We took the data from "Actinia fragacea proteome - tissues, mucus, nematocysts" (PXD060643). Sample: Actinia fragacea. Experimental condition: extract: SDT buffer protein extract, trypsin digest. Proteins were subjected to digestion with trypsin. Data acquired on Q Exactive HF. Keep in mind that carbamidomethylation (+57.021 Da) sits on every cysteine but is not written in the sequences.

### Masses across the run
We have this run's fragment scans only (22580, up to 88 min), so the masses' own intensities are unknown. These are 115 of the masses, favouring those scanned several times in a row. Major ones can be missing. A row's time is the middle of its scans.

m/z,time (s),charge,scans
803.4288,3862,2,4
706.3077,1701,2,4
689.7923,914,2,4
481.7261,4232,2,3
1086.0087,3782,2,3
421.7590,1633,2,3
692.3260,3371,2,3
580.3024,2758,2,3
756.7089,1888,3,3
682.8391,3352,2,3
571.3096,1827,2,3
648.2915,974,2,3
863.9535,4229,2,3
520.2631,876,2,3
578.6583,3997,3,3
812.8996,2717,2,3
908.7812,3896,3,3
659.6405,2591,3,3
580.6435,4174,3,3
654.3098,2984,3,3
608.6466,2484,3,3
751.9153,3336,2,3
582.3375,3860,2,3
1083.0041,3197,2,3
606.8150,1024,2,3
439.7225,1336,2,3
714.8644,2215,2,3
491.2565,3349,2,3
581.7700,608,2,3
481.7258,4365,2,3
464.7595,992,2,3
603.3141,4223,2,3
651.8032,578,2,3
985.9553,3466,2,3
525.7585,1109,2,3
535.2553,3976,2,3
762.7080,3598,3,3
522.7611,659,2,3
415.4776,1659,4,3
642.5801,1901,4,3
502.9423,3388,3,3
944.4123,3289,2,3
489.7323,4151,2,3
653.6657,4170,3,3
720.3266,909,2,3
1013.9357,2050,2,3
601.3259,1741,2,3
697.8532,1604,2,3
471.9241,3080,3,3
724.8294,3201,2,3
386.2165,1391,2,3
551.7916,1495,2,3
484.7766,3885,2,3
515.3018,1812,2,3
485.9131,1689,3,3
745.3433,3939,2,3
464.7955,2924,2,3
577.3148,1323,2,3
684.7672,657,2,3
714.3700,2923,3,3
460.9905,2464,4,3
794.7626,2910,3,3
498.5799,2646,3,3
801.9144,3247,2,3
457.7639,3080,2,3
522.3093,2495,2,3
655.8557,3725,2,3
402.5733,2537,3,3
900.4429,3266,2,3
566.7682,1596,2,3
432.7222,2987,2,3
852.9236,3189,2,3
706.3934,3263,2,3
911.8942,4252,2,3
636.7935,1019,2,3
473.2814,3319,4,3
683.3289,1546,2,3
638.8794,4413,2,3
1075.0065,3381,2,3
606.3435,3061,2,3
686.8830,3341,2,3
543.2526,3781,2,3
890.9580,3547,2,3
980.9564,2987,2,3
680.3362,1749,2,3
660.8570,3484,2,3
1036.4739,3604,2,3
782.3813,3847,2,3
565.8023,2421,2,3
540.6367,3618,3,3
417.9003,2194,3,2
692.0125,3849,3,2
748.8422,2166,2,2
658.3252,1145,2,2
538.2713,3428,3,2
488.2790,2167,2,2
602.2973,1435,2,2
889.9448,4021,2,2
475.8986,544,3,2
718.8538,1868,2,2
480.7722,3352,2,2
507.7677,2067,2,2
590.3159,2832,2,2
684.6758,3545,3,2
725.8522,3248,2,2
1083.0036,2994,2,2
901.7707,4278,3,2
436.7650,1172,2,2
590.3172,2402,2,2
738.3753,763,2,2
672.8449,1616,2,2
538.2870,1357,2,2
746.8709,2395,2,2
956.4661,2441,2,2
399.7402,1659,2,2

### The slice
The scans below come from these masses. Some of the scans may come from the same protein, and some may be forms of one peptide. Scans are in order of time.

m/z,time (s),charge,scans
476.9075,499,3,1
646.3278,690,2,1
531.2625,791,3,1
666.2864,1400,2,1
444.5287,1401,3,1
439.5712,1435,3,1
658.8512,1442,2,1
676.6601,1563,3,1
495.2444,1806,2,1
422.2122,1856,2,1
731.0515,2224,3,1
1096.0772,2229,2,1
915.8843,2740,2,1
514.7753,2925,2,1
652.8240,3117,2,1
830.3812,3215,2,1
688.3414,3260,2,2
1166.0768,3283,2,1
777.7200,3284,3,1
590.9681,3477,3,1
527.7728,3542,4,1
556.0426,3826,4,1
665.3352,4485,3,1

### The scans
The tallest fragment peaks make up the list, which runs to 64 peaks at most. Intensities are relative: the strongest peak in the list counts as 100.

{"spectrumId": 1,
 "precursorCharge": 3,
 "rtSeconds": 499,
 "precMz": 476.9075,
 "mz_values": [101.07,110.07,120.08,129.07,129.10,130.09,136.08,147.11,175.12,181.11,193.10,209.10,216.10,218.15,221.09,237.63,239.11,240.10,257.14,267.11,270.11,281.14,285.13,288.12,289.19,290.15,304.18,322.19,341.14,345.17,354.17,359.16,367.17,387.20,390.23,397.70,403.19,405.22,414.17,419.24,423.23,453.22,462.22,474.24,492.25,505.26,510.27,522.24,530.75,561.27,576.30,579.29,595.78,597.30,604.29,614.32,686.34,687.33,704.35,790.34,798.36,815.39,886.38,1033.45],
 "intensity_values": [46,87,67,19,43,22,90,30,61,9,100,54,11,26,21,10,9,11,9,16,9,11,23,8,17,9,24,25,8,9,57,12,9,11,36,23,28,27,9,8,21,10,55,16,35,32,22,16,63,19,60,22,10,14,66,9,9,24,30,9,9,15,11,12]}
Match: HALTSSQQADTAAK
Confidence in the match: confident
Assigned peaks: {"147.11": "y(1)", "218.15": "y(2)", "289.19": "y(3)", "390.23": "y(4)", "505.26": "y(5)", "576.30": "y(6)", "704.35": "y(7)", "209.10": "b(2)", "322.19": "b(3)", "423.23": "b(4)", "510.27": "b(5)", "597.30": "b(6)", "129.10": "y(1)-H2O", "130.09": "y(1)-NH3", "686.34": "y(7)-H2O", "687.33": "y(7)-NH3", "815.39": "y(8)-NH3", "304.18": "b(3)-H2O", "405.22": "b(4)-H2O", "492.25": "b(5)-H2O", "579.29": "b(6)-H2O", "290.15": "b(6)-H2O++", "181.11": "a(2)", "216.10": "internal-SQ", "270.11": "internal-ADT-H2O", "288.12": "internal-ADT", "359.16": "internal-ADTA", "101.07": "imm(Q)", "110.07": "imm(H)"}

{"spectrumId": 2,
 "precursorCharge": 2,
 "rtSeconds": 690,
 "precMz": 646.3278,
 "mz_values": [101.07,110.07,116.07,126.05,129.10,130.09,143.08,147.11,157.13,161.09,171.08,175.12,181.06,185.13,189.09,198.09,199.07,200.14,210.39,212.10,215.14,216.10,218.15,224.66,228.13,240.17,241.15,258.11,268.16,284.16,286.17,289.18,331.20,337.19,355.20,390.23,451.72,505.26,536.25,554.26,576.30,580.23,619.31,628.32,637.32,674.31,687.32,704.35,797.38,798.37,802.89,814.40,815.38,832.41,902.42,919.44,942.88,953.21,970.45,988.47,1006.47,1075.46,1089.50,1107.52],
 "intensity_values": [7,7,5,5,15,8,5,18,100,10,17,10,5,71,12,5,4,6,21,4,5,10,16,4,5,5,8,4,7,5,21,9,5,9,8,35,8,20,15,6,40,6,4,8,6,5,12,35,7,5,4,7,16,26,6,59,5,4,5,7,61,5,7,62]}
Compared with scan 1, this peptide measures about 137.06 Da lighter. Shared peaks include scan 1's y(1), y(2), y(3), y(4), y(5), y(6) and y(7). Shifted by that mass: scan 1's b(3) to 185.13 (b(2) here), b(4) to 286.17 (b(3) here).
Match: ALTSSQQADTAAK
Confidence in the match: confident
Assigned peaks: {"147.11": "y(1)", "218.15": "y(2)", "289.18": "y(3)", "390.23": "y(4)", "505.26": "y(5)", "576.30": "y(6)", "704.35": "y(7)", "832.41": "y(8)", "919.44": "y(9)", "1006.47": "y(10)", "1107.52": "y(11)", "554.26": "y(11)++", "185.13": "b(2)", "286.17": "b(3)", "902.42": "b(9)", "129.10": "y(1)-H2O", "130.09": "y(1)-NH3", "200.14": "y(2)-H2O", "687.32": "y(7)-NH3", "814.40": "y(8)-H2O", "815.38": "y(8)-NH3", "451.72": "y(9)-NH3++", "988.47": "y(10)-H2O", "1089.50": "y(11)-H2O", "268.16": "b(3)-H2O", "355.20": "b(4)-H2O", "157.13": "a(2)", "637.32": "prec-H2O++", "143.08": "internal-AA", "161.09": "internal-TS-CO", "171.08": "internal-TS-H2O", "189.09": "internal-TS", "198.09": "internal-SQ-H2O", "215.14": "internal-LT", "216.10": "internal-SQ", "101.07": "imm(Q)"}

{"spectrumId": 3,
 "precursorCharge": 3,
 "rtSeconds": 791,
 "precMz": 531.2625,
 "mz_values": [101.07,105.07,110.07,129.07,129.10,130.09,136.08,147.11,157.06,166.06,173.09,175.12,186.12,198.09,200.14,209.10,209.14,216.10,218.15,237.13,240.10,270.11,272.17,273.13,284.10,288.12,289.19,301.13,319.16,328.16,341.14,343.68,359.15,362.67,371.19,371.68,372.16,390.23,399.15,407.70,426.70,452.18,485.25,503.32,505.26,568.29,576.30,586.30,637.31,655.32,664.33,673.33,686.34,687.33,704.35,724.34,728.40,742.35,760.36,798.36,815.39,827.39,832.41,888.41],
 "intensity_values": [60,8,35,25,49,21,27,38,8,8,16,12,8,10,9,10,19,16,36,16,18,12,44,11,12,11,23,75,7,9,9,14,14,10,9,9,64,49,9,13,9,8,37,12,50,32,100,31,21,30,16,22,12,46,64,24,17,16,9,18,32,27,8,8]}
Relative to scan 1, the neutral mass is about 163.07 Da heavier. Shared peaks include that scan's y(1), y(2), y(3), y(4), y(5), y(6) and y(7). Moved by the same mass: that scan's b(2) to 372.16 (b(3) here), b(3) to 485.25 (b(4) here), b(4) to 586.30 (b(5) here), b(5) to 673.33 (b(6) here), b(6) to 760.36 (b(7) here).
Match: YHALTSSQQADTAAK
Confidence in the match: confident
Assigned peaks: {"147.11": "y(1)", "218.15": "y(2)", "289.19": "y(3)", "390.23": "y(4)", "505.26": "y(5)", "576.30": "y(6)", "704.35": "y(7)", "832.41": "y(8)", "301.13": "b(2)", "372.16": "b(3)", "485.25": "b(4)", "586.30": "b(5)", "673.33": "b(6)", "760.36": "b(7)", "888.41": "b(8)", "129.10": "y(1)-H2O", "130.09": "y(1)-NH3", "200.14": "y(2)-H2O", "686.34": "y(7)-H2O", "687.33": "y(7)-NH3", "343.68": "y(7)-H2O++", "815.39": "y(8)-NH3", "407.70": "y(8)-H2O++", "568.29": "b(5)-H2O", "655.32": "b(6)-H2O", "328.16": "b(6)-H2O++", "742.35": "b(7)-H2O", "371.68": "b(7)-H2O++", "273.13": "a(2)", "173.09": "internal-TA", "198.09": "internal-SQ-H2O", "209.10": "internal-HA", "216.10": "internal-SQ", "270.11": "internal-ADT-H2O", "288.12": "internal-ADT", "359.15": "internal-ADTA", "101.07": "imm(Q)", "110.07": "imm(H)", "136.08": "imm(Y)"}

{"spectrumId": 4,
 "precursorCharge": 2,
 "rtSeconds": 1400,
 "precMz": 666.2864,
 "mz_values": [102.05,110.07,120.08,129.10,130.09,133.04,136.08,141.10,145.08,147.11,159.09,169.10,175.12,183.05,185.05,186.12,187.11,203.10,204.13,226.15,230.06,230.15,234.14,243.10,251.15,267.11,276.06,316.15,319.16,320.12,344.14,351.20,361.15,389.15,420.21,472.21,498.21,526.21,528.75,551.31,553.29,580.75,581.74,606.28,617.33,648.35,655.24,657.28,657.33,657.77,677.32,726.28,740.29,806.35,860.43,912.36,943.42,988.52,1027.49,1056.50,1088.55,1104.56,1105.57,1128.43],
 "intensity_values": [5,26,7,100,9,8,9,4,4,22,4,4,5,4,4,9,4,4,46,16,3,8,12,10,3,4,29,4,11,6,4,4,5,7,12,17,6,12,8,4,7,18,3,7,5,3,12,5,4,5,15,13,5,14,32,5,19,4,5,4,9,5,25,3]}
Match: CDIHEAWTDGK
Confidence in the match: confident
Assigned peaks: {"147.11": "y(1)", "204.13": "y(2)", "319.16": "y(3)", "420.21": "y(4)", "606.28": "y(5)", "677.32": "y(6)", "806.35": "y(7)", "943.42": "y(8)", "472.21": "y(8)++", "1056.50": "y(9)", "528.75": "y(9)++", "276.06": "b(2)", "389.15": "b(3)", "526.21": "b(4)", "655.24": "b(5)", "726.28": "b(6)", "912.36": "b(7)", "1128.43": "b(9)", "129.10": "y(1)-H2O", "130.09": "y(1)-NH3", "186.12": "y(2)-H2O", "187.11": "y(2)-NH3", "133.04": "a(1)", "361.15": "a(3)", "498.21": "a(4)", "657.28": "prec-H2O++", "657.77": "prec-NH3++", "251.15": "internal-IH", "267.11": "internal-HE", "102.05": "imm(E)", "110.07": "imm(H)", "159.09": "imm(W)"}

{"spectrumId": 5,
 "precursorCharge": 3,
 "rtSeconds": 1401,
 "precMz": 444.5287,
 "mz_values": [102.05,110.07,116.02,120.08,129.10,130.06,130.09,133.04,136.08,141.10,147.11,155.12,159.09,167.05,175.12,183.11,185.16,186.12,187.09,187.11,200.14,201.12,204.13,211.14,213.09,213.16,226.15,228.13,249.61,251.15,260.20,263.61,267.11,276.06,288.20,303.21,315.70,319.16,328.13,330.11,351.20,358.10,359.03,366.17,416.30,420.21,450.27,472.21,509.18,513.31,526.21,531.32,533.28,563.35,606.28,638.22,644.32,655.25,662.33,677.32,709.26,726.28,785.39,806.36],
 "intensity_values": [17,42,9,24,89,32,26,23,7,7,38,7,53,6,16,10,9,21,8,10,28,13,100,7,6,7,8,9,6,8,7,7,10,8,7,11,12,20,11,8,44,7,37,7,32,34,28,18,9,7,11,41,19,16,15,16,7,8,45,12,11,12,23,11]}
The same neutral mass as scan 4, at another charge and at about the same time. Recurring here: that scan's y(1), y(2), y(3), y(4), y(5), y(6), y(7) and y(8)++.
Match: CDIHEAWTDGK
Confidence in the match: confident
Assigned peaks: {"147.11": "y(1)", "204.13": "y(2)", "319.16": "y(3)", "420.21": "y(4)", "606.28": "y(5)", "677.32": "y(6)", "806.36": "y(7)", "472.21": "y(8)++", "276.06": "b(2)", "526.21": "b(4)", "263.61": "b(4)++", "655.25": "b(5)", "328.13": "b(5)++", "726.28": "b(6)", "129.10": "y(1)-H2O", "130.09": "y(1)-NH3", "186.12": "y(2)-H2O", "187.11": "y(2)-NH3", "133.04": "a(1)", "366.17": "internal-DIH", "102.05": "imm(E)", "110.07": "imm(H)", "159.09": "imm(W)"}

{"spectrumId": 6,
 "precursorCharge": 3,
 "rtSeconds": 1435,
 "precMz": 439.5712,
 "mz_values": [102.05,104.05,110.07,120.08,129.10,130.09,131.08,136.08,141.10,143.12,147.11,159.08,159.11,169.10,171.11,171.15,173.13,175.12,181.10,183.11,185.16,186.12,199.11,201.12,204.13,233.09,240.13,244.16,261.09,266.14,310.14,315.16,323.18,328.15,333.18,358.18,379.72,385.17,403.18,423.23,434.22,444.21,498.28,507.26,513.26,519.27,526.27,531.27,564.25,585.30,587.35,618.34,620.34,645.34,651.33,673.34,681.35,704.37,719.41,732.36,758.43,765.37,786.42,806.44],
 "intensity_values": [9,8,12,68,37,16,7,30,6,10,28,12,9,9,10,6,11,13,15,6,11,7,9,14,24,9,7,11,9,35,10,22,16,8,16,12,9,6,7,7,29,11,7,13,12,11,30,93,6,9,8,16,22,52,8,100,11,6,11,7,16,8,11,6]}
Match: SNRPAFLPTEGK
Confidence in the match: confident
Assigned peaks: {"147.11": "y(1)", "204.13": "y(2)", "333.18": "y(3)", "434.22": "y(4)", "531.27": "y(5)", "266.14": "y(5)++", "358.18": "b(3)", "526.27": "b(5)", "673.34": "b(6)", "786.42": "b(7)", "129.10": "y(1)-H2O", "130.09": "y(1)-NH3", "186.12": "y(2)-H2O", "315.16": "y(3)-H2O", "513.26": "y(5)-H2O", "498.28": "a(5)", "645.34": "a(6)", "758.43": "a(7)", "141.10": "internal-PA-CO", "169.10": "internal-PA", "171.11": "internal-PT-CO", "181.10": "internal-PT-H2O", "199.11": "internal-PT", "310.14": "internal-PTE-H2O", "328.15": "internal-PTE", "385.17": "internal-PTEG", "102.05": "imm(E)", "120.08": "imm(F)"}

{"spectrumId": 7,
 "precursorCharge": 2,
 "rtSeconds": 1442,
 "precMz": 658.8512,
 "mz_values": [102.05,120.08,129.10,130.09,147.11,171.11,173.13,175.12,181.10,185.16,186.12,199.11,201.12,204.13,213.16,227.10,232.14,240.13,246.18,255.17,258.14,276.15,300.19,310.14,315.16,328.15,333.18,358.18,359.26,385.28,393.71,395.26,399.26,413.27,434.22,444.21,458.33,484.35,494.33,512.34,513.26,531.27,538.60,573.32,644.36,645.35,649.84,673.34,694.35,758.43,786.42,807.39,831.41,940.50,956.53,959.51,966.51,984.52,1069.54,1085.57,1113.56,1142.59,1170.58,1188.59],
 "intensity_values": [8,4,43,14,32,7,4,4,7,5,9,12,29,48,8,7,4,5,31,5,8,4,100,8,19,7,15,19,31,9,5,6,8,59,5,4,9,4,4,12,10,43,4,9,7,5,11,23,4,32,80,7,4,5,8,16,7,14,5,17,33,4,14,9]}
Same neutral mass as scan 6, at another charge and at about the same time. The peaks in common include scan 6's b(3), b(6), b(7), y(1), y(2), y(3), y(4) and y(5).
Match: SNRPAFLPTEGK
Confidence in the match: confident
Assigned peaks: {"147.11": "y(1)", "204.13": "y(2)", "333.18": "y(3)", "434.22": "y(4)", "531.27": "y(5)", "644.36": "y(6)", "959.51": "y(9)", "358.18": "b(3)", "673.34": "b(6)", "786.42": "b(7)", "393.71": "b(7)++", "984.52": "b(9)", "1113.56": "b(10)", "1170.58": "b(11)", "129.10": "y(1)-H2O", "130.09": "y(1)-NH3", "186.12": "y(2)-H2O", "315.16": "y(3)-H2O", "513.26": "y(5)-H2O", "966.51": "b(9)-H2O", "758.43": "a(7)", "956.53": "a(9)", "1085.57": "a(10)", "1142.59": "a(11)", "649.84": "prec-H2O++", "171.11": "internal-PT-CO", "181.10": "internal-PT-H2O", "199.11": "internal-PT", "310.14": "internal-PTE-H2O", "328.15": "internal-PTE", "102.05": "imm(E)", "120.08": "imm(F)"}

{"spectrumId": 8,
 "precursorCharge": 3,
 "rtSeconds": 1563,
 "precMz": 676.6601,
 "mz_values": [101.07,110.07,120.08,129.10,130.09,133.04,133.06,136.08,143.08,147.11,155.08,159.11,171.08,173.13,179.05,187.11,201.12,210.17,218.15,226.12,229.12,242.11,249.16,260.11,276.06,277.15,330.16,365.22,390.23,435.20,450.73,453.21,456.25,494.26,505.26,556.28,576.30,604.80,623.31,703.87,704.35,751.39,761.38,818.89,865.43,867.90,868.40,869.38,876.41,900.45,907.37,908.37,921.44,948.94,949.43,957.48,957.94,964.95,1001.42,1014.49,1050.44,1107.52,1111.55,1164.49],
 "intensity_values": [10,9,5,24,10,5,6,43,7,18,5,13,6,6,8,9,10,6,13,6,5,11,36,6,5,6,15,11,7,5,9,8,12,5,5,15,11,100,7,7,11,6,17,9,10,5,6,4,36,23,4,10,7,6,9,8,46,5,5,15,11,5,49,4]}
Against scan 3, this peptide measures about 436.19 Da heavier. Recurring here: scan 3's y(1), y(2), y(4), y(5), y(6) and y(7). Shifted by that mass: scan 3's b(4) to 921.44 (b(8) here).
Match: VSSYYHALTSSQQADTAAK
Confidence in the match: confident
Assigned peaks: {"147.11": "y(1)", "218.15": "y(2)", "390.23": "y(4)", "505.26": "y(5)", "576.30": "y(6)", "704.35": "y(7)", "1107.52": "y(11)", "964.95": "y(18)++", "187.11": "b(2)", "921.44": "b(8)", "129.10": "y(1)-H2O", "130.09": "y(1)-NH3", "201.12": "y(2)-NH3", "159.11": "a(2)", "101.07": "imm(Q)", "110.07": "imm(H)", "136.08": "imm(Y)"}

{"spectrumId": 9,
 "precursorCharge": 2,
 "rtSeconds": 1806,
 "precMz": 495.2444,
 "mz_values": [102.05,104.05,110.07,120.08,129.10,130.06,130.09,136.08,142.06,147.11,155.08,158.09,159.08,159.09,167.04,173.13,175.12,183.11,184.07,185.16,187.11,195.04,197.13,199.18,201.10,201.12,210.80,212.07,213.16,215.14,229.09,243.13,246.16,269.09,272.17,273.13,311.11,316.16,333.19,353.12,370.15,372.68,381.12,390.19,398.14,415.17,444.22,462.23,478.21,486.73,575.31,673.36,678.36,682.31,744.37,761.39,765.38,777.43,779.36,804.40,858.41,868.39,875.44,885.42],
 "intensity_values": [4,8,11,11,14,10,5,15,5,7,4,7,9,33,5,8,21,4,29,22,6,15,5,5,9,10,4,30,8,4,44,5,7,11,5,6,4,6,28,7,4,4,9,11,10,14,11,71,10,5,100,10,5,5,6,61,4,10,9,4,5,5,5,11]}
Match: NNWLESAR
Confidence in the match: confident
Assigned peaks: {"175.12": "y(1)", "246.16": "y(2)", "333.19": "y(3)", "462.23": "y(4)", "575.31": "y(5)", "761.39": "y(6)", "875.44": "y(7)", "229.09": "b(2)", "415.17": "b(3)", "158.09": "y(1)-NH3", "316.16": "y(3)-NH3", "444.22": "y(4)-H2O", "744.37": "y(6)-NH3", "372.68": "y(6)-NH3++", "858.41": "y(7)-NH3", "212.07": "b(2)-NH3", "398.14": "b(3)-NH3", "201.10": "a(2)", "486.73": "prec-NH3++", "159.08": "internal-SA", "215.14": "internal-LE-CO", "243.13": "internal-LE", "102.05": "imm(E)", "159.09": "imm(W)"}

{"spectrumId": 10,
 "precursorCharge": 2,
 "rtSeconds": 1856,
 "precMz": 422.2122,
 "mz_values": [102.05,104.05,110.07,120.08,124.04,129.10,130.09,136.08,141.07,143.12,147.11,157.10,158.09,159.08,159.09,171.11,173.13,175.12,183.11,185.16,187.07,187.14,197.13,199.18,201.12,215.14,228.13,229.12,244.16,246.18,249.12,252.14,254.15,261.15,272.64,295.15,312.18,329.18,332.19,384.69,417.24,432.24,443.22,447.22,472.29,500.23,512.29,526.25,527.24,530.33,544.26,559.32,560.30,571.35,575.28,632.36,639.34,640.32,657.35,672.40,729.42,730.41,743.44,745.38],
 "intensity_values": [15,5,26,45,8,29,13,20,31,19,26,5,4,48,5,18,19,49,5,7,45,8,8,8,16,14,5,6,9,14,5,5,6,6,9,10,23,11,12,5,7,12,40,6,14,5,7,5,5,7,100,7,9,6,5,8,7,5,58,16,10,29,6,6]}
Match: GELTMHR
Confidence in the match: confident
Assigned peaks: {"175.12": "y(1)", "312.18": "y(2)", "443.22": "y(3)", "544.26": "y(4)", "272.64": "y(4)++", "657.35": "y(5)", "329.18": "y(5)++", "187.07": "b(2)", "158.09": "y(1)-NH3", "295.15": "y(2)-NH3", "526.25": "y(4)-H2O", "527.24": "y(4)-NH3", "639.34": "y(5)-H2O", "640.32": "y(5)-NH3", "384.69": "y(6)-H2O++", "159.08": "a(2)", "187.14": "internal-LT-CO", "197.13": "internal-LT-H2O", "215.14": "internal-LT", "102.05": "imm(E)", "104.05": "imm(M)", "110.07": "imm(H)"}

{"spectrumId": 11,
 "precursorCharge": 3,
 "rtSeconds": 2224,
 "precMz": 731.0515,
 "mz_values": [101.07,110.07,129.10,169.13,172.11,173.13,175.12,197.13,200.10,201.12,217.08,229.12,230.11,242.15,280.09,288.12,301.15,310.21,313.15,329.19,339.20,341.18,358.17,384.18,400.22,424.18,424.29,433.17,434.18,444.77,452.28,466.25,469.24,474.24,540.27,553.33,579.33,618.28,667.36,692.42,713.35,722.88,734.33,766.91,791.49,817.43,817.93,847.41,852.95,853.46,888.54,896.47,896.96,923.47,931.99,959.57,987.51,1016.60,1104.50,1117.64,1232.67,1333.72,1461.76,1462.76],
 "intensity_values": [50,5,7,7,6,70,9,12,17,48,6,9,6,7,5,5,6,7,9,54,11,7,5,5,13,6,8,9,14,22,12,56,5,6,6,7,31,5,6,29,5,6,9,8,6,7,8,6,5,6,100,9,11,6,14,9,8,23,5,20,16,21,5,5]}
Match: SLQASATAQTDTGAPVIIHPGR
Confidence in the match: confident
Assigned peaks: {"175.12": "y(1)", "329.19": "y(3)", "466.25": "y(4)", "579.33": "y(5)", "692.42": "y(6)", "791.49": "y(7)", "888.54": "y(8)", "444.77": "y(8)++", "959.57": "y(9)", "1016.60": "y(10)", "1117.64": "y(11)", "1232.67": "y(12)", "1333.72": "y(13)", "667.36": "y(13)++", "1461.76": "y(14)", "766.91": "y(15)++", "817.43": "y(16)++", "852.95": "y(17)++", "896.47": "y(18)++", "201.12": "b(2)", "400.22": "b(4)", "931.99": "b(19)++", "722.88": "y(14)-NH3++", "987.51": "y(20)-NH3++", "469.24": "b(5)-H2O", "540.27": "b(6)-H2O", "923.47": "b(19)-NH3++", "173.13": "a(2)", "169.13": "internal-PV-CO", "172.11": "internal-QA-CO", "197.13": "internal-PV", "200.10": "internal-QA", "217.08": "internal-TD", "230.11": "internal-QT", "242.15": "internal-LQ", "301.15": "internal-TAQ", "310.21": "internal-PVI", "101.07": "imm(Q)", "110.07": "imm(H)", "817.93": "y(16)++ iso1", "853.46": "y(17)++ iso1", "896.96": "y(18)++ iso1", "1462.76": "y(14) iso1"}

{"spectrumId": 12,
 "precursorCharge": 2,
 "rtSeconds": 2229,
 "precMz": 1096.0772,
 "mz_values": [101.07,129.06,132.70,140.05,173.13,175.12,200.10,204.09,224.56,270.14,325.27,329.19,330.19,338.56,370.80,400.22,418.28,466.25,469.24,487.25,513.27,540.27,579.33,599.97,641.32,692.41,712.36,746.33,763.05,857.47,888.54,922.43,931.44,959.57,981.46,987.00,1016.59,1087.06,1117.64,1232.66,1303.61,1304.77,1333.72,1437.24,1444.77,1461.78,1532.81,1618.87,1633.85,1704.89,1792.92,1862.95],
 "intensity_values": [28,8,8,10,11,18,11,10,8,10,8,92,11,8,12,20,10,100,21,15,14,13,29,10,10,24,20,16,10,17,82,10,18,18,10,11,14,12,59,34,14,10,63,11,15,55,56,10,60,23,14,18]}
Same neutral mass as scan 11, at another charge and at about the same time. The peaks in common include scan 11's y(6), y(8), y(9), y(10), y(11), y(12), y(13) and y(14).
Match: SLQASATAQTDTGAPVIIHPGR
Confidence in the match: confident
Assigned peaks: {"175.12": "y(1)", "329.19": "y(3)", "466.25": "y(4)", "579.33": "y(5)", "692.41": "y(6)", "888.54": "y(8)", "959.57": "y(9)", "1016.59": "y(10)", "1117.64": "y(11)", "1232.66": "y(12)", "1333.72": "y(13)", "1461.78": "y(14)", "1532.81": "y(15)", "1633.85": "y(16)", "1704.89": "y(17)", "400.22": "b(4)", "487.25": "b(5)", "1303.61": "b(14)", "1862.95": "b(19)", "987.00": "y(20)-H2O++", "469.24": "b(5)-H2O", "540.27": "b(6)-H2O", "641.32": "b(7)-H2O", "712.36": "b(8)-H2O", "173.13": "a(2)", "1087.06": "prec-H2O++", "129.06": "internal-GA", "200.10": "internal-QA", "101.07": "imm(Q)"}

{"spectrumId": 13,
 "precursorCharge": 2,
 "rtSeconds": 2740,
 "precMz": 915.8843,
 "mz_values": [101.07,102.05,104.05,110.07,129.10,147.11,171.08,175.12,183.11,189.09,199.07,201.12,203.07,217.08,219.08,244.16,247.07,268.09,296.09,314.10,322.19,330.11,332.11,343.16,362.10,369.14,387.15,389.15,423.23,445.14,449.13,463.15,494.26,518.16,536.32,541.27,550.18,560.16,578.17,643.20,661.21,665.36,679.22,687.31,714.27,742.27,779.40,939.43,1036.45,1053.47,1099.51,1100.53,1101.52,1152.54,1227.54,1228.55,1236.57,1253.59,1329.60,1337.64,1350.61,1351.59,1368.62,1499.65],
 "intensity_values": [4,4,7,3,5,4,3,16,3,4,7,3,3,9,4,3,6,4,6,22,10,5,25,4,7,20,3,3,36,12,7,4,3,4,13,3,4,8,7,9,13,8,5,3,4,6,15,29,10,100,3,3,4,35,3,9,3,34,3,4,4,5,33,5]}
Match: ESDMDTVNCNEITFR
Confidence in the match: confident
Assigned peaks: {"175.12": "y(1)", "322.19": "y(2)", "423.23": "y(3)", "536.32": "y(4)", "665.36": "y(5)", "779.40": "y(6)", "939.43": "y(7)", "1053.47": "y(8)", "1152.54": "y(9)", "1253.59": "y(10)", "1368.62": "y(11)", "1499.65": "y(12)", "217.08": "b(2)", "332.11": "b(3)", "463.15": "b(4)", "578.17": "b(5)", "679.22": "b(6)", "1036.45": "y(8)-NH3", "1236.57": "y(10)-NH3", "1350.61": "y(11)-H2O", "1351.59": "y(11)-NH3", "199.07": "b(2)-H2O", "314.10": "b(3)-H2O", "445.14": "b(4)-H2O", "560.16": "b(5)-H2O", "661.21": "b(6)-H2O", "102.05": "a(1)", "189.09": "a(2)", "550.18": "a(5)", "183.11": "internal-TV-H2O", "201.12": "internal-TV", "203.07": "internal-SD", "219.08": "internal-DM-CO", "247.07": "internal-DM", "362.10": "internal-DMD", "449.13": "internal-SDMD", "518.16": "internal-NCNE", "104.05": "imm(M)"}

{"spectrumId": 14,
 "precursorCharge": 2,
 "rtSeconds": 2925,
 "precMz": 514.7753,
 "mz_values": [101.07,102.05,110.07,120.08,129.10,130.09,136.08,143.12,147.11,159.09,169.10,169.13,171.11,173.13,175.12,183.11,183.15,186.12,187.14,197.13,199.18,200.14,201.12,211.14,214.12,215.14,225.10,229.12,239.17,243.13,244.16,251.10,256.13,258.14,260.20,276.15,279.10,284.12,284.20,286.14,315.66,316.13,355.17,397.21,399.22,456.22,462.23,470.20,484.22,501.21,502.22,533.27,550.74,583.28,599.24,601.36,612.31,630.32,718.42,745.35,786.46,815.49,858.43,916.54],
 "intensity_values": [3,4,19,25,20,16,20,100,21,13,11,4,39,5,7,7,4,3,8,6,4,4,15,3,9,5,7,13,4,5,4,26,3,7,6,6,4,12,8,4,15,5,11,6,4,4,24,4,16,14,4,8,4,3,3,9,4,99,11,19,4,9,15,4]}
Match: GLLDPAWEK
Confidence in the match: confident
Assigned peaks: {"147.11": "y(1)", "276.15": "y(2)", "462.23": "y(3)", "533.27": "y(4)", "630.32": "y(5)", "315.66": "y(5)++", "745.35": "y(6)", "858.43": "y(7)", "171.11": "b(2)", "284.20": "b(3)", "399.22": "b(4)", "129.10": "y(1)-H2O", "130.09": "y(1)-NH3", "258.14": "y(2)-H2O", "612.31": "y(5)-H2O", "143.12": "a(2)", "169.10": "internal-PA", "201.12": "internal-LD-CO", "229.12": "internal-LD", "284.12": "internal-DPA", "316.13": "internal-WE", "355.17": "internal-PAW", "397.21": "internal-LDPA", "470.20": "internal-DPAW", "484.22": "internal-PAWE", "102.05": "imm(E)", "159.09": "imm(W)"}

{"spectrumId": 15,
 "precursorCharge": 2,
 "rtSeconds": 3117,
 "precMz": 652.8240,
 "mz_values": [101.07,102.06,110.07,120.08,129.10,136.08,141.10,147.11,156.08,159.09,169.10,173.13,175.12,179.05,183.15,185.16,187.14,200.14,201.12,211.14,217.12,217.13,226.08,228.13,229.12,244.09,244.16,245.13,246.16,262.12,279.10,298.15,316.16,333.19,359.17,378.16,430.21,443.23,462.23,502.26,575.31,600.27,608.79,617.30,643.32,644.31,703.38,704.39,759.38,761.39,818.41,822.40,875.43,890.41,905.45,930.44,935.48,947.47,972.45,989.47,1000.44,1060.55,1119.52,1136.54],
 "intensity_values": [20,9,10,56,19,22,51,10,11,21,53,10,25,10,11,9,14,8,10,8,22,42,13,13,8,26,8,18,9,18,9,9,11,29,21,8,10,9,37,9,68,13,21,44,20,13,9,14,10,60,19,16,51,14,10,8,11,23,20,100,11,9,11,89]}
Relative to scan 9, the neutral mass is about 315.16 Da heavier. Shared peaks include that scan's y(1), y(2), y(3), y(4), y(5), y(6) and y(7).
Match: APFNNWLESAR
Confidence in the match: confident
Assigned peaks: {"175.12": "y(1)", "246.16": "y(2)", "333.19": "y(3)", "462.23": "y(4)", "575.31": "y(5)", "761.39": "y(6)", "875.43": "y(7)", "989.47": "y(8)", "1136.54": "y(9)", "617.30": "y(10)++", "169.10": "b(2)", "316.16": "b(3)", "430.21": "b(4)", "972.45": "b(8)", "1119.52": "y(9)-NH3", "608.79": "y(10)-NH3++", "298.15": "b(3)-H2O", "141.10": "a(2)", "644.31": "prec-NH3++", "217.13": "internal-PF-CO", "245.13": "internal-PF", "262.12": "internal-FN", "359.17": "internal-PFN", "102.06": "imm(E)", "120.08": "imm(F)", "159.09": "imm(W)"}

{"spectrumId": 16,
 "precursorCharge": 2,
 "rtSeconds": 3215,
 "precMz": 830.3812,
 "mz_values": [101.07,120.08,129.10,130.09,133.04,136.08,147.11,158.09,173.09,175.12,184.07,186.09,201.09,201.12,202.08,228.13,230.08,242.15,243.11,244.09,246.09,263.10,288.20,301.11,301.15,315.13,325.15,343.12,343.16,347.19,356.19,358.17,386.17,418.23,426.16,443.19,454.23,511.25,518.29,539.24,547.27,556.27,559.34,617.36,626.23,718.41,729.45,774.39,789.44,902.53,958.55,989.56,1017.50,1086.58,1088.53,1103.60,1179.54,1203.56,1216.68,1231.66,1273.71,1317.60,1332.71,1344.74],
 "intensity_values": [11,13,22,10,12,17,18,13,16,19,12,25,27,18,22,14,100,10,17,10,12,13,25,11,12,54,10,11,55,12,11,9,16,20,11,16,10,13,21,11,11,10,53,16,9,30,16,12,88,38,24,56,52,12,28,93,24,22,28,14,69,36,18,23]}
Match: NDINDAWGNLEAAEK
Confidence in the match: confident
Assigned peaks: {"147.11": "y(1)", "347.19": "y(3)", "418.23": "y(4)", "547.27": "y(5)", "774.39": "y(7)", "1017.50": "y(9)", "1088.53": "y(10)", "1203.56": "y(11)", "1317.60": "y(12)", "230.08": "b(2)", "343.16": "b(3)", "129.10": "y(1)-H2O", "130.09": "y(1)-NH3", "325.15": "b(3)-H2O", "626.23": "b(6)-NH3", "202.08": "a(2)", "301.11": "internal-NDA"}

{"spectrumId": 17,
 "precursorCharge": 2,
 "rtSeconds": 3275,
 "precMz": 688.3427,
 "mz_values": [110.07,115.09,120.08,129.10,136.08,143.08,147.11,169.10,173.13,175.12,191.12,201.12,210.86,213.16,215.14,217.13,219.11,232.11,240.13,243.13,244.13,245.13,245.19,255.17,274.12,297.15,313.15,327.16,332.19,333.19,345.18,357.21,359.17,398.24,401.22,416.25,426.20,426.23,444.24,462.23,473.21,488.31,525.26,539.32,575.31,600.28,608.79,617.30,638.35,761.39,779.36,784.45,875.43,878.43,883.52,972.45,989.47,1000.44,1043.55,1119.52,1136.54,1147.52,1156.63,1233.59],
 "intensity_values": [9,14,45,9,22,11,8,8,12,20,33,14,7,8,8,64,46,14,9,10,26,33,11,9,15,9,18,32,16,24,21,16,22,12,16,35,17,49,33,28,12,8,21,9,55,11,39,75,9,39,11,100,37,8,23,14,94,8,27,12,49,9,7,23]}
Compared with scan 15, this peptide measures about 71.04 Da heavier. Recurring here: scan 15's y(3), y(4), y(5), y(6), y(7), y(8), y(9) and y(10)++. Shifted by that mass: that scan's b(2) to 240.13 (b(3) here).
Match: AAPFNNWLESAR
Confidence in the match: confident
Assigned peaks: {"175.12": "y(1)", "333.19": "y(3)", "462.23": "y(4)", "575.31": "y(5)", "761.39": "y(6)", "875.43": "y(7)", "989.47": "y(8)", "1136.54": "y(9)", "1233.59": "y(10)", "617.30": "y(10)++", "143.08": "b(2)", "240.13": "b(3)", "972.45": "y(8)-NH3", "1119.52": "y(9)-NH3", "608.79": "y(10)-NH3++", "115.09": "a(2)", "359.17": "internal-PFN", "473.21": "internal-PFNN", "120.08": "imm(F)"}

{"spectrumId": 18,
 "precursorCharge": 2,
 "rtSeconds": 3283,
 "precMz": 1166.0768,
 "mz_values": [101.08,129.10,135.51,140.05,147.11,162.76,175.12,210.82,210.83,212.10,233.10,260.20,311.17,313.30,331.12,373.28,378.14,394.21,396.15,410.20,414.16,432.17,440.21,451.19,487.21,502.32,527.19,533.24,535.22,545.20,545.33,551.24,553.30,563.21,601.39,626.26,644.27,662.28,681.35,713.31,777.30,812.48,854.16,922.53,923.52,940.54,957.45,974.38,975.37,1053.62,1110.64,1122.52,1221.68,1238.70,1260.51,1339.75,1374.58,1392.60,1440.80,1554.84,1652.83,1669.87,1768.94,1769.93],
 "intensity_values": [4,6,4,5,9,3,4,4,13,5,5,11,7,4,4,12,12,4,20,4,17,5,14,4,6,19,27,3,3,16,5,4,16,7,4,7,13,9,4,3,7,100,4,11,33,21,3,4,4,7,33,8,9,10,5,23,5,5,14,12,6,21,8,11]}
Match: EGGSTMVDNTTQGIQPNVEILK
Confidence in the match: confident
Assigned peaks: {"147.11": "y(1)", "260.20": "y(2)", "373.28": "y(3)", "502.32": "y(4)", "601.39": "y(5)", "812.48": "y(7)", "940.54": "y(8)", "1053.62": "y(9)", "1110.64": "y(10)", "1238.70": "y(11)", "1339.75": "y(12)", "1440.80": "y(13)", "1554.84": "y(14)", "1669.87": "y(15)", "1768.94": "y(16)", "331.12": "b(4)", "432.17": "b(5)", "563.21": "b(6)", "662.28": "b(7)", "777.30": "b(8)", "129.10": "y(1)-H2O", "922.53": "y(8)-H2O", "923.52": "y(8)-NH3", "1221.68": "y(11)-NH3", "1652.83": "y(15)-NH3", "414.16": "b(5)-H2O", "545.20": "b(6)-H2O", "644.27": "b(7)-H2O", "974.38": "b(10)-H2O", "975.37": "b(10)-NH3", "1260.51": "b(13)-H2O", "1374.58": "b(14)-NH3", "535.22": "a(6)", "212.10": "internal-PN", "233.10": "internal-TM", "311.17": "internal-PNV", "440.21": "internal-PNVE", "553.30": "internal-PNVEI", "1769.93": "y(16) iso1"}

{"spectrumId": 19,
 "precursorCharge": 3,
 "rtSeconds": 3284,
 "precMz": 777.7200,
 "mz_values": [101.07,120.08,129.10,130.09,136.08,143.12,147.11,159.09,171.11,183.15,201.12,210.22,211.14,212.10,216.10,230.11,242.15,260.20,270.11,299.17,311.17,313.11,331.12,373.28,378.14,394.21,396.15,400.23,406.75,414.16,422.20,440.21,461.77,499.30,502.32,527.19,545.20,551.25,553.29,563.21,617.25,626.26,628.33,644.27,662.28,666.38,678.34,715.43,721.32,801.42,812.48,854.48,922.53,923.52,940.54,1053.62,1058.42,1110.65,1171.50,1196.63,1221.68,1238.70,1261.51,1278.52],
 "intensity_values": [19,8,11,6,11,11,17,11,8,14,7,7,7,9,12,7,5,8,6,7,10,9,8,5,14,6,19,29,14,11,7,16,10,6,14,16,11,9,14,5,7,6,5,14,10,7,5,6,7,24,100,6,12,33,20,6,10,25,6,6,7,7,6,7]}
Same neutral mass as scan 18, at another charge and at about the same time. Recurring here: scan 18's y(2), y(3), y(4), y(7), y(8), y(9), y(10) and y(11).
Match: EGGSTMVDNTTQGIQPNVEILK
Confidence in the match: confident
Assigned peaks: {"147.11": "y(1)", "260.20": "y(2)", "373.28": "y(3)", "502.32": "y(4)", "715.43": "y(6)", "812.48": "y(7)", "406.75": "y(7)++", "940.54": "y(8)", "1053.62": "y(9)", "1110.65": "y(10)", "1238.70": "y(11)", "331.12": "b(4)", "563.21": "b(6)", "662.28": "b(7)", "1278.52": "b(13)", "129.10": "y(1)-H2O", "130.09": "y(1)-NH3", "922.53": "y(8)-H2O", "923.52": "y(8)-NH3", "461.77": "y(8)-H2O++", "1221.68": "y(11)-NH3", "313.11": "b(4)-H2O", "414.16": "b(5)-H2O", "545.20": "b(6)-H2O", "644.27": "b(7)-H2O", "216.10": "a(3)", "143.12": "internal-GI-CO", "171.11": "internal-GI", "212.10": "internal-PN", "230.11": "internal-TQ", "242.15": "internal-IQ", "299.17": "internal-QGI", "311.17": "internal-PNV", "440.21": "internal-PNVE", "553.29": "internal-PNVEI", "666.38": "internal-PNVEIL", "101.07": "imm(Q)"}

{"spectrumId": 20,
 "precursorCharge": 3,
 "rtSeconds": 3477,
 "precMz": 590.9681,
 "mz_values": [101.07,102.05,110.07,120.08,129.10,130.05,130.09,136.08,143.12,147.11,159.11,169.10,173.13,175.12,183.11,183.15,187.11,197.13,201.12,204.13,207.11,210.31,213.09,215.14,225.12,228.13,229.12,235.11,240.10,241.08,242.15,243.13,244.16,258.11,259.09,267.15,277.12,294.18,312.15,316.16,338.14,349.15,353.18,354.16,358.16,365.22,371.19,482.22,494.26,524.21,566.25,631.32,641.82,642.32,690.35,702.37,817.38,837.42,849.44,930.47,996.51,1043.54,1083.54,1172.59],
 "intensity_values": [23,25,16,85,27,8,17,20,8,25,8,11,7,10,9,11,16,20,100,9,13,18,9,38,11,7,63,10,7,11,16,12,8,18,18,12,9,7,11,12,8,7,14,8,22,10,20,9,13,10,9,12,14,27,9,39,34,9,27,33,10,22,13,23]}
Match: VEEIQELLDAHEAFK
Confidence in the match: confident
Assigned peaks: {"147.11": "y(1)", "294.18": "y(2)", "365.22": "y(3)", "183.11": "y(3)++", "494.26": "y(4)", "631.32": "y(5)", "316.16": "y(5)++", "817.38": "y(7)", "930.47": "y(8)", "1043.54": "y(9)", "1172.59": "y(10)", "229.12": "b(2)", "358.16": "b(3)", "129.10": "y(1)-H2O", "130.09": "y(1)-NH3", "641.82": "y(11)-H2O++", "642.32": "y(11)-NH3++", "201.12": "a(2)", "215.14": "internal-EI-CO", "225.12": "internal-EI-H2O", "240.10": "internal-QE-H2O", "241.08": "internal-EE-H2O", "242.15": "internal-IQ", "243.13": "internal-EI", "258.11": "internal-QE", "259.09": "internal-EE", "338.14": "internal-AHE", "353.18": "internal-EIQ-H2O", "371.19": "internal-EIQ", "101.07": "imm(Q)", "102.05": "imm(E)", "110.07": "imm(H)", "120.08": "imm(F)"}

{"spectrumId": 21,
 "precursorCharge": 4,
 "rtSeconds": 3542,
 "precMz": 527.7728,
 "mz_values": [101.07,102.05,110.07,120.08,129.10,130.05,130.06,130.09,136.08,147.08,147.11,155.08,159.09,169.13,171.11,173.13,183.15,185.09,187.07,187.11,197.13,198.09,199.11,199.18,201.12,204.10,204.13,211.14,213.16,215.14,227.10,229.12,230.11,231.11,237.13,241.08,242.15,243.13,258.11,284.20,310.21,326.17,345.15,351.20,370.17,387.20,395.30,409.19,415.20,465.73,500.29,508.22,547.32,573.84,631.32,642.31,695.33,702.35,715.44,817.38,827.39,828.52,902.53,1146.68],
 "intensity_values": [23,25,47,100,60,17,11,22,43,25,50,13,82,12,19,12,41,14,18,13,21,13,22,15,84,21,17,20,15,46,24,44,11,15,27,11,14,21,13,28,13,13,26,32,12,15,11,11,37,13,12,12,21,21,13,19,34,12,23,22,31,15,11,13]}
Against scan 20, this peptide measures about 337.18 Da heavier. Shared peaks include that scan's y(1), y(5) and y(7). Moved by the same mass: scan 20's b(3) to 695.33 (b(6) here).
Match: VHTVEEIQELLDAHEAFK
Confidence in the match: fairly confident
Assigned peaks: {"147.11": "y(1)", "631.32": "y(5)", "702.35": "y(6)", "817.38": "y(7)", "409.19": "y(7)++", "465.73": "y(8)++", "237.13": "b(2)", "695.33": "b(6)", "129.10": "y(1)-H2O", "130.09": "y(1)-NH3", "642.31": "y(11)-NH3++", "827.39": "y(14)-H2O++", "101.07": "imm(Q)", "102.05": "imm(E)", "110.07": "imm(H)", "120.08": "imm(F)"}

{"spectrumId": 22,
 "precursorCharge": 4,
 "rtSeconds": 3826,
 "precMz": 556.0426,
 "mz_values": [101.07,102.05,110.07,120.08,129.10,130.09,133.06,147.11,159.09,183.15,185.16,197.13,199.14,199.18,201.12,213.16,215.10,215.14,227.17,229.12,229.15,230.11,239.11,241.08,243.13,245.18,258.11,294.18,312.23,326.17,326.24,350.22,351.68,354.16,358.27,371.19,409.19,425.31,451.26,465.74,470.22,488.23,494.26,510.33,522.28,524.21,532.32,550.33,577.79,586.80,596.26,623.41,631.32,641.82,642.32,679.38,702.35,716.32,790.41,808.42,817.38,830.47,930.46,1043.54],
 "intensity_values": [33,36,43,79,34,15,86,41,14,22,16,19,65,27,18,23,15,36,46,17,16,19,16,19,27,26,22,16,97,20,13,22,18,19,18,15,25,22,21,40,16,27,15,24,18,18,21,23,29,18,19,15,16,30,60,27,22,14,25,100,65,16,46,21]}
Against scan 21, the neutral mass is about 113.08 Da heavier. Shared peaks include scan 21's y(1), y(5), y(6), y(7), y(7)++ and y(8)++. Moved by the same mass: that scan's b(2) to 350.22 (b(3) here), b(6) to 808.42 (b(7) here).
Match: IVHTVEEIQELLDAHEAFK
Confidence in the match: confident
Assigned peaks: {"147.11": "y(1)", "294.18": "y(2)", "494.26": "y(4)", "631.32": "y(5)", "702.35": "y(6)", "351.68": "y(6)++", "817.38": "y(7)", "409.19": "y(7)++", "930.46": "y(8)", "465.74": "y(8)++", "1043.54": "y(9)", "522.28": "y(9)++", "586.80": "y(10)++", "213.16": "b(2)", "350.22": "b(3)", "451.26": "b(4)", "550.33": "b(5)", "679.38": "b(6)", "808.42": "b(7)", "129.10": "y(1)-H2O", "130.09": "y(1)-NH3", "577.79": "y(10)-H2O++", "641.82": "y(11)-H2O++", "642.32": "y(11)-NH3++", "532.32": "b(5)-H2O", "790.41": "b(7)-H2O", "185.16": "a(2)", "199.18": "internal-LL-CO", "201.12": "internal-TV", "215.14": "internal-EI-CO", "227.17": "internal-LL", "229.12": "internal-VE", "230.11": "internal-QE-CO", "239.11": "internal-HT", "243.13": "internal-EI", "258.11": "internal-QE", "371.19": "internal-EIQ", "101.07": "imm(Q)", "102.05": "imm(E)", "110.07": "imm(H)", "120.08": "imm(F)"}

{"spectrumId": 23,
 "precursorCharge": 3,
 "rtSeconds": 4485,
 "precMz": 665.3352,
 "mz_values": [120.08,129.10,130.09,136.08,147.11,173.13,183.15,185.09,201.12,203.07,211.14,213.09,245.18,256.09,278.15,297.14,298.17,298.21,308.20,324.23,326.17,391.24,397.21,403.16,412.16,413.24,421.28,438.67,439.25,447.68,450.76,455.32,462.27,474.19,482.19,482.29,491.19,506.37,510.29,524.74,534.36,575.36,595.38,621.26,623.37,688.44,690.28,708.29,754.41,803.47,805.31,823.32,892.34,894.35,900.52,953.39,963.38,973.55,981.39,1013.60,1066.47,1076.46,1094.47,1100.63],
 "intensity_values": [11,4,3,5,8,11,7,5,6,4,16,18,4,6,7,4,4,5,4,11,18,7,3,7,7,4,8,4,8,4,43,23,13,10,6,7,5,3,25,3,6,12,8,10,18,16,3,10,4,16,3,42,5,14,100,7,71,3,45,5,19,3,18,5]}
Match: SRDDFSDASLPDILALMK
Confidence in the match: confident
Assigned peaks: {"147.11": "y(1)", "278.15": "y(2)", "391.24": "y(3)", "462.27": "y(4)", "575.36": "y(5)", "688.44": "y(6)", "803.47": "y(7)", "900.52": "y(8)", "450.76": "y(8)++", "1013.60": "y(9)", "1100.63": "y(10)", "474.19": "b(4)", "621.26": "b(5)", "708.29": "b(6)", "823.32": "b(7)", "412.16": "b(7)++", "894.35": "b(8)", "447.68": "b(8)++", "981.39": "b(9)", "491.19": "b(9)++", "1094.47": "b(10)", "129.10": "y(1)-H2O", "130.09": "y(1)-NH3", "690.28": "b(6)-H2O", "805.31": "b(7)-H2O", "403.16": "b(7)-H2O++", "438.67": "b(8)-H2O++", "963.38": "b(9)-H2O", "482.19": "b(9)-H2O++", "1076.46": "b(10)-H2O", "953.39": "a(9)", "1066.47": "a(10)", "173.13": "internal-SL-CO", "183.15": "internal-LP-CO", "185.09": "internal-PD-CO", "201.12": "internal-SL", "203.07": "internal-SD", "211.14": "internal-LP", "213.09": "internal-PD", "298.17": "internal-SLP", "298.21": "internal-ILA", "326.17": "internal-LPD", "413.24": "internal-DILA", "439.25": "internal-LPDI", "510.29": "internal-PDILA", "623.37": "internal-PDILAL", "120.08": "imm(F)"}

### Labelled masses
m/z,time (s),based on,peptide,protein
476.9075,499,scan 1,HALTSSQQADTAAK,Alpha-actinin-1-like (A0A6P8HXB0)
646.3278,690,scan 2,ALTSSQQADTAAK,Alpha-actinin-1-like (A0A6P8HXB0)
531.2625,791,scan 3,YHALTSSQQADTAAK,Alpha-actinin-1-like (A0A6P8HXB0)
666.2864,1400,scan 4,CDIHEAWTDGK,Alpha-actinin-1-like (A0A6P8HXB0)
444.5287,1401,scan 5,CDIHEAWTDGK,Alpha-actinin-1-like (A0A6P8HXB0)
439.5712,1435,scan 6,SNRPAFLPTEGK,Alpha-actinin-1-like (A0A6P8HXB0)
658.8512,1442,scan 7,SNRPAFLPTEGK,Alpha-actinin-1-like (A0A6P8HXB0)
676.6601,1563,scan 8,VSSYYHALTSSQQADTAAK,Alpha-actinin-1-like (A0A6P8HXB0)
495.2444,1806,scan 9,NNWLESAR,Alpha-actinin-1-like (A0A6P8HXB0)
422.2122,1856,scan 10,GELTMHR,Alpha-actinin-1-like (A0A6P8HXB0)
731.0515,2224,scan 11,SLQASATAQTDTGAPVIIHPGR,Phosphotriesterase-related protein-like (A0A6P8H7Q8)
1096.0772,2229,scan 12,SLQASATAQTDTGAPVIIHPGR,Phosphotriesterase-related protein-like (A0A6P8H7Q8)
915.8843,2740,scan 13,ESDMDTVNCNEITFR,Phosphotriesterase-related protein-like (A0A6P8H7Q8)
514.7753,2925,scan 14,GLLDPAWEK,Alpha-actinin-1-like (A0A6P8HXB0)
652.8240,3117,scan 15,APFNNWLESAR,Alpha-actinin-1-like (A0A6P8HXB0)
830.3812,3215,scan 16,NDINDAWGNLEAAEK,Alpha-actinin-1-like (A0A6P8HXB0)
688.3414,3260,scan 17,AAPFNNWLESAR,Alpha-actinin-1-like (A0A6P8HXB0)
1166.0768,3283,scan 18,EGGSTMVDNTTQGIQPNVEILK,Phosphotriesterase-related protein-like (A0A6P8H7Q8)
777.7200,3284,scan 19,EGGSTMVDNTTQGIQPNVEILK,Phosphotriesterase-related protein-like (A0A6P8H7Q8)
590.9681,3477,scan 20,VEEIQELLDAHEAFK,Alpha-actinin-1-like (A0A6P8HXB0)
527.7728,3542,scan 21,VHTVEEIQELLDAHEAFK,Alpha-actinin-1-like (A0A6P8HXB0)
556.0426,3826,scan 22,IVHTVEEIQELLDAHEAFK,Alpha-actinin-1-like (A0A6P8HXB0)
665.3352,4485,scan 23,SRDDFSDASLPDILALMK,Alpha-actinin-1-like (A0A6P8HXB0)

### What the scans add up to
- Scans 1, 2, 3, 4, 5, 6, 7, 8, 9, 10, 14, 15, 16, 17, 20, 21, 22 and 23: 16 peptides of Alpha-actinin-1-like (LOC116297027, A0A6P8HXB0, Actinia tenebrosa). These scans cover residues 19-27, 237-255, 343-354, 357-371, 398-408, 413-430, 482-488, 513-524 and 532-550 of its 880 residues.
- Scans 11, 12, 13, 18 and 19: 3 peptides of Phosphotriesterase-related protein-like (LOC116288814, A0A6P8H7Q8, Actinia tenebrosa). These scans cover residues 41-55, 91-112 and 184-205 of its 350 residues.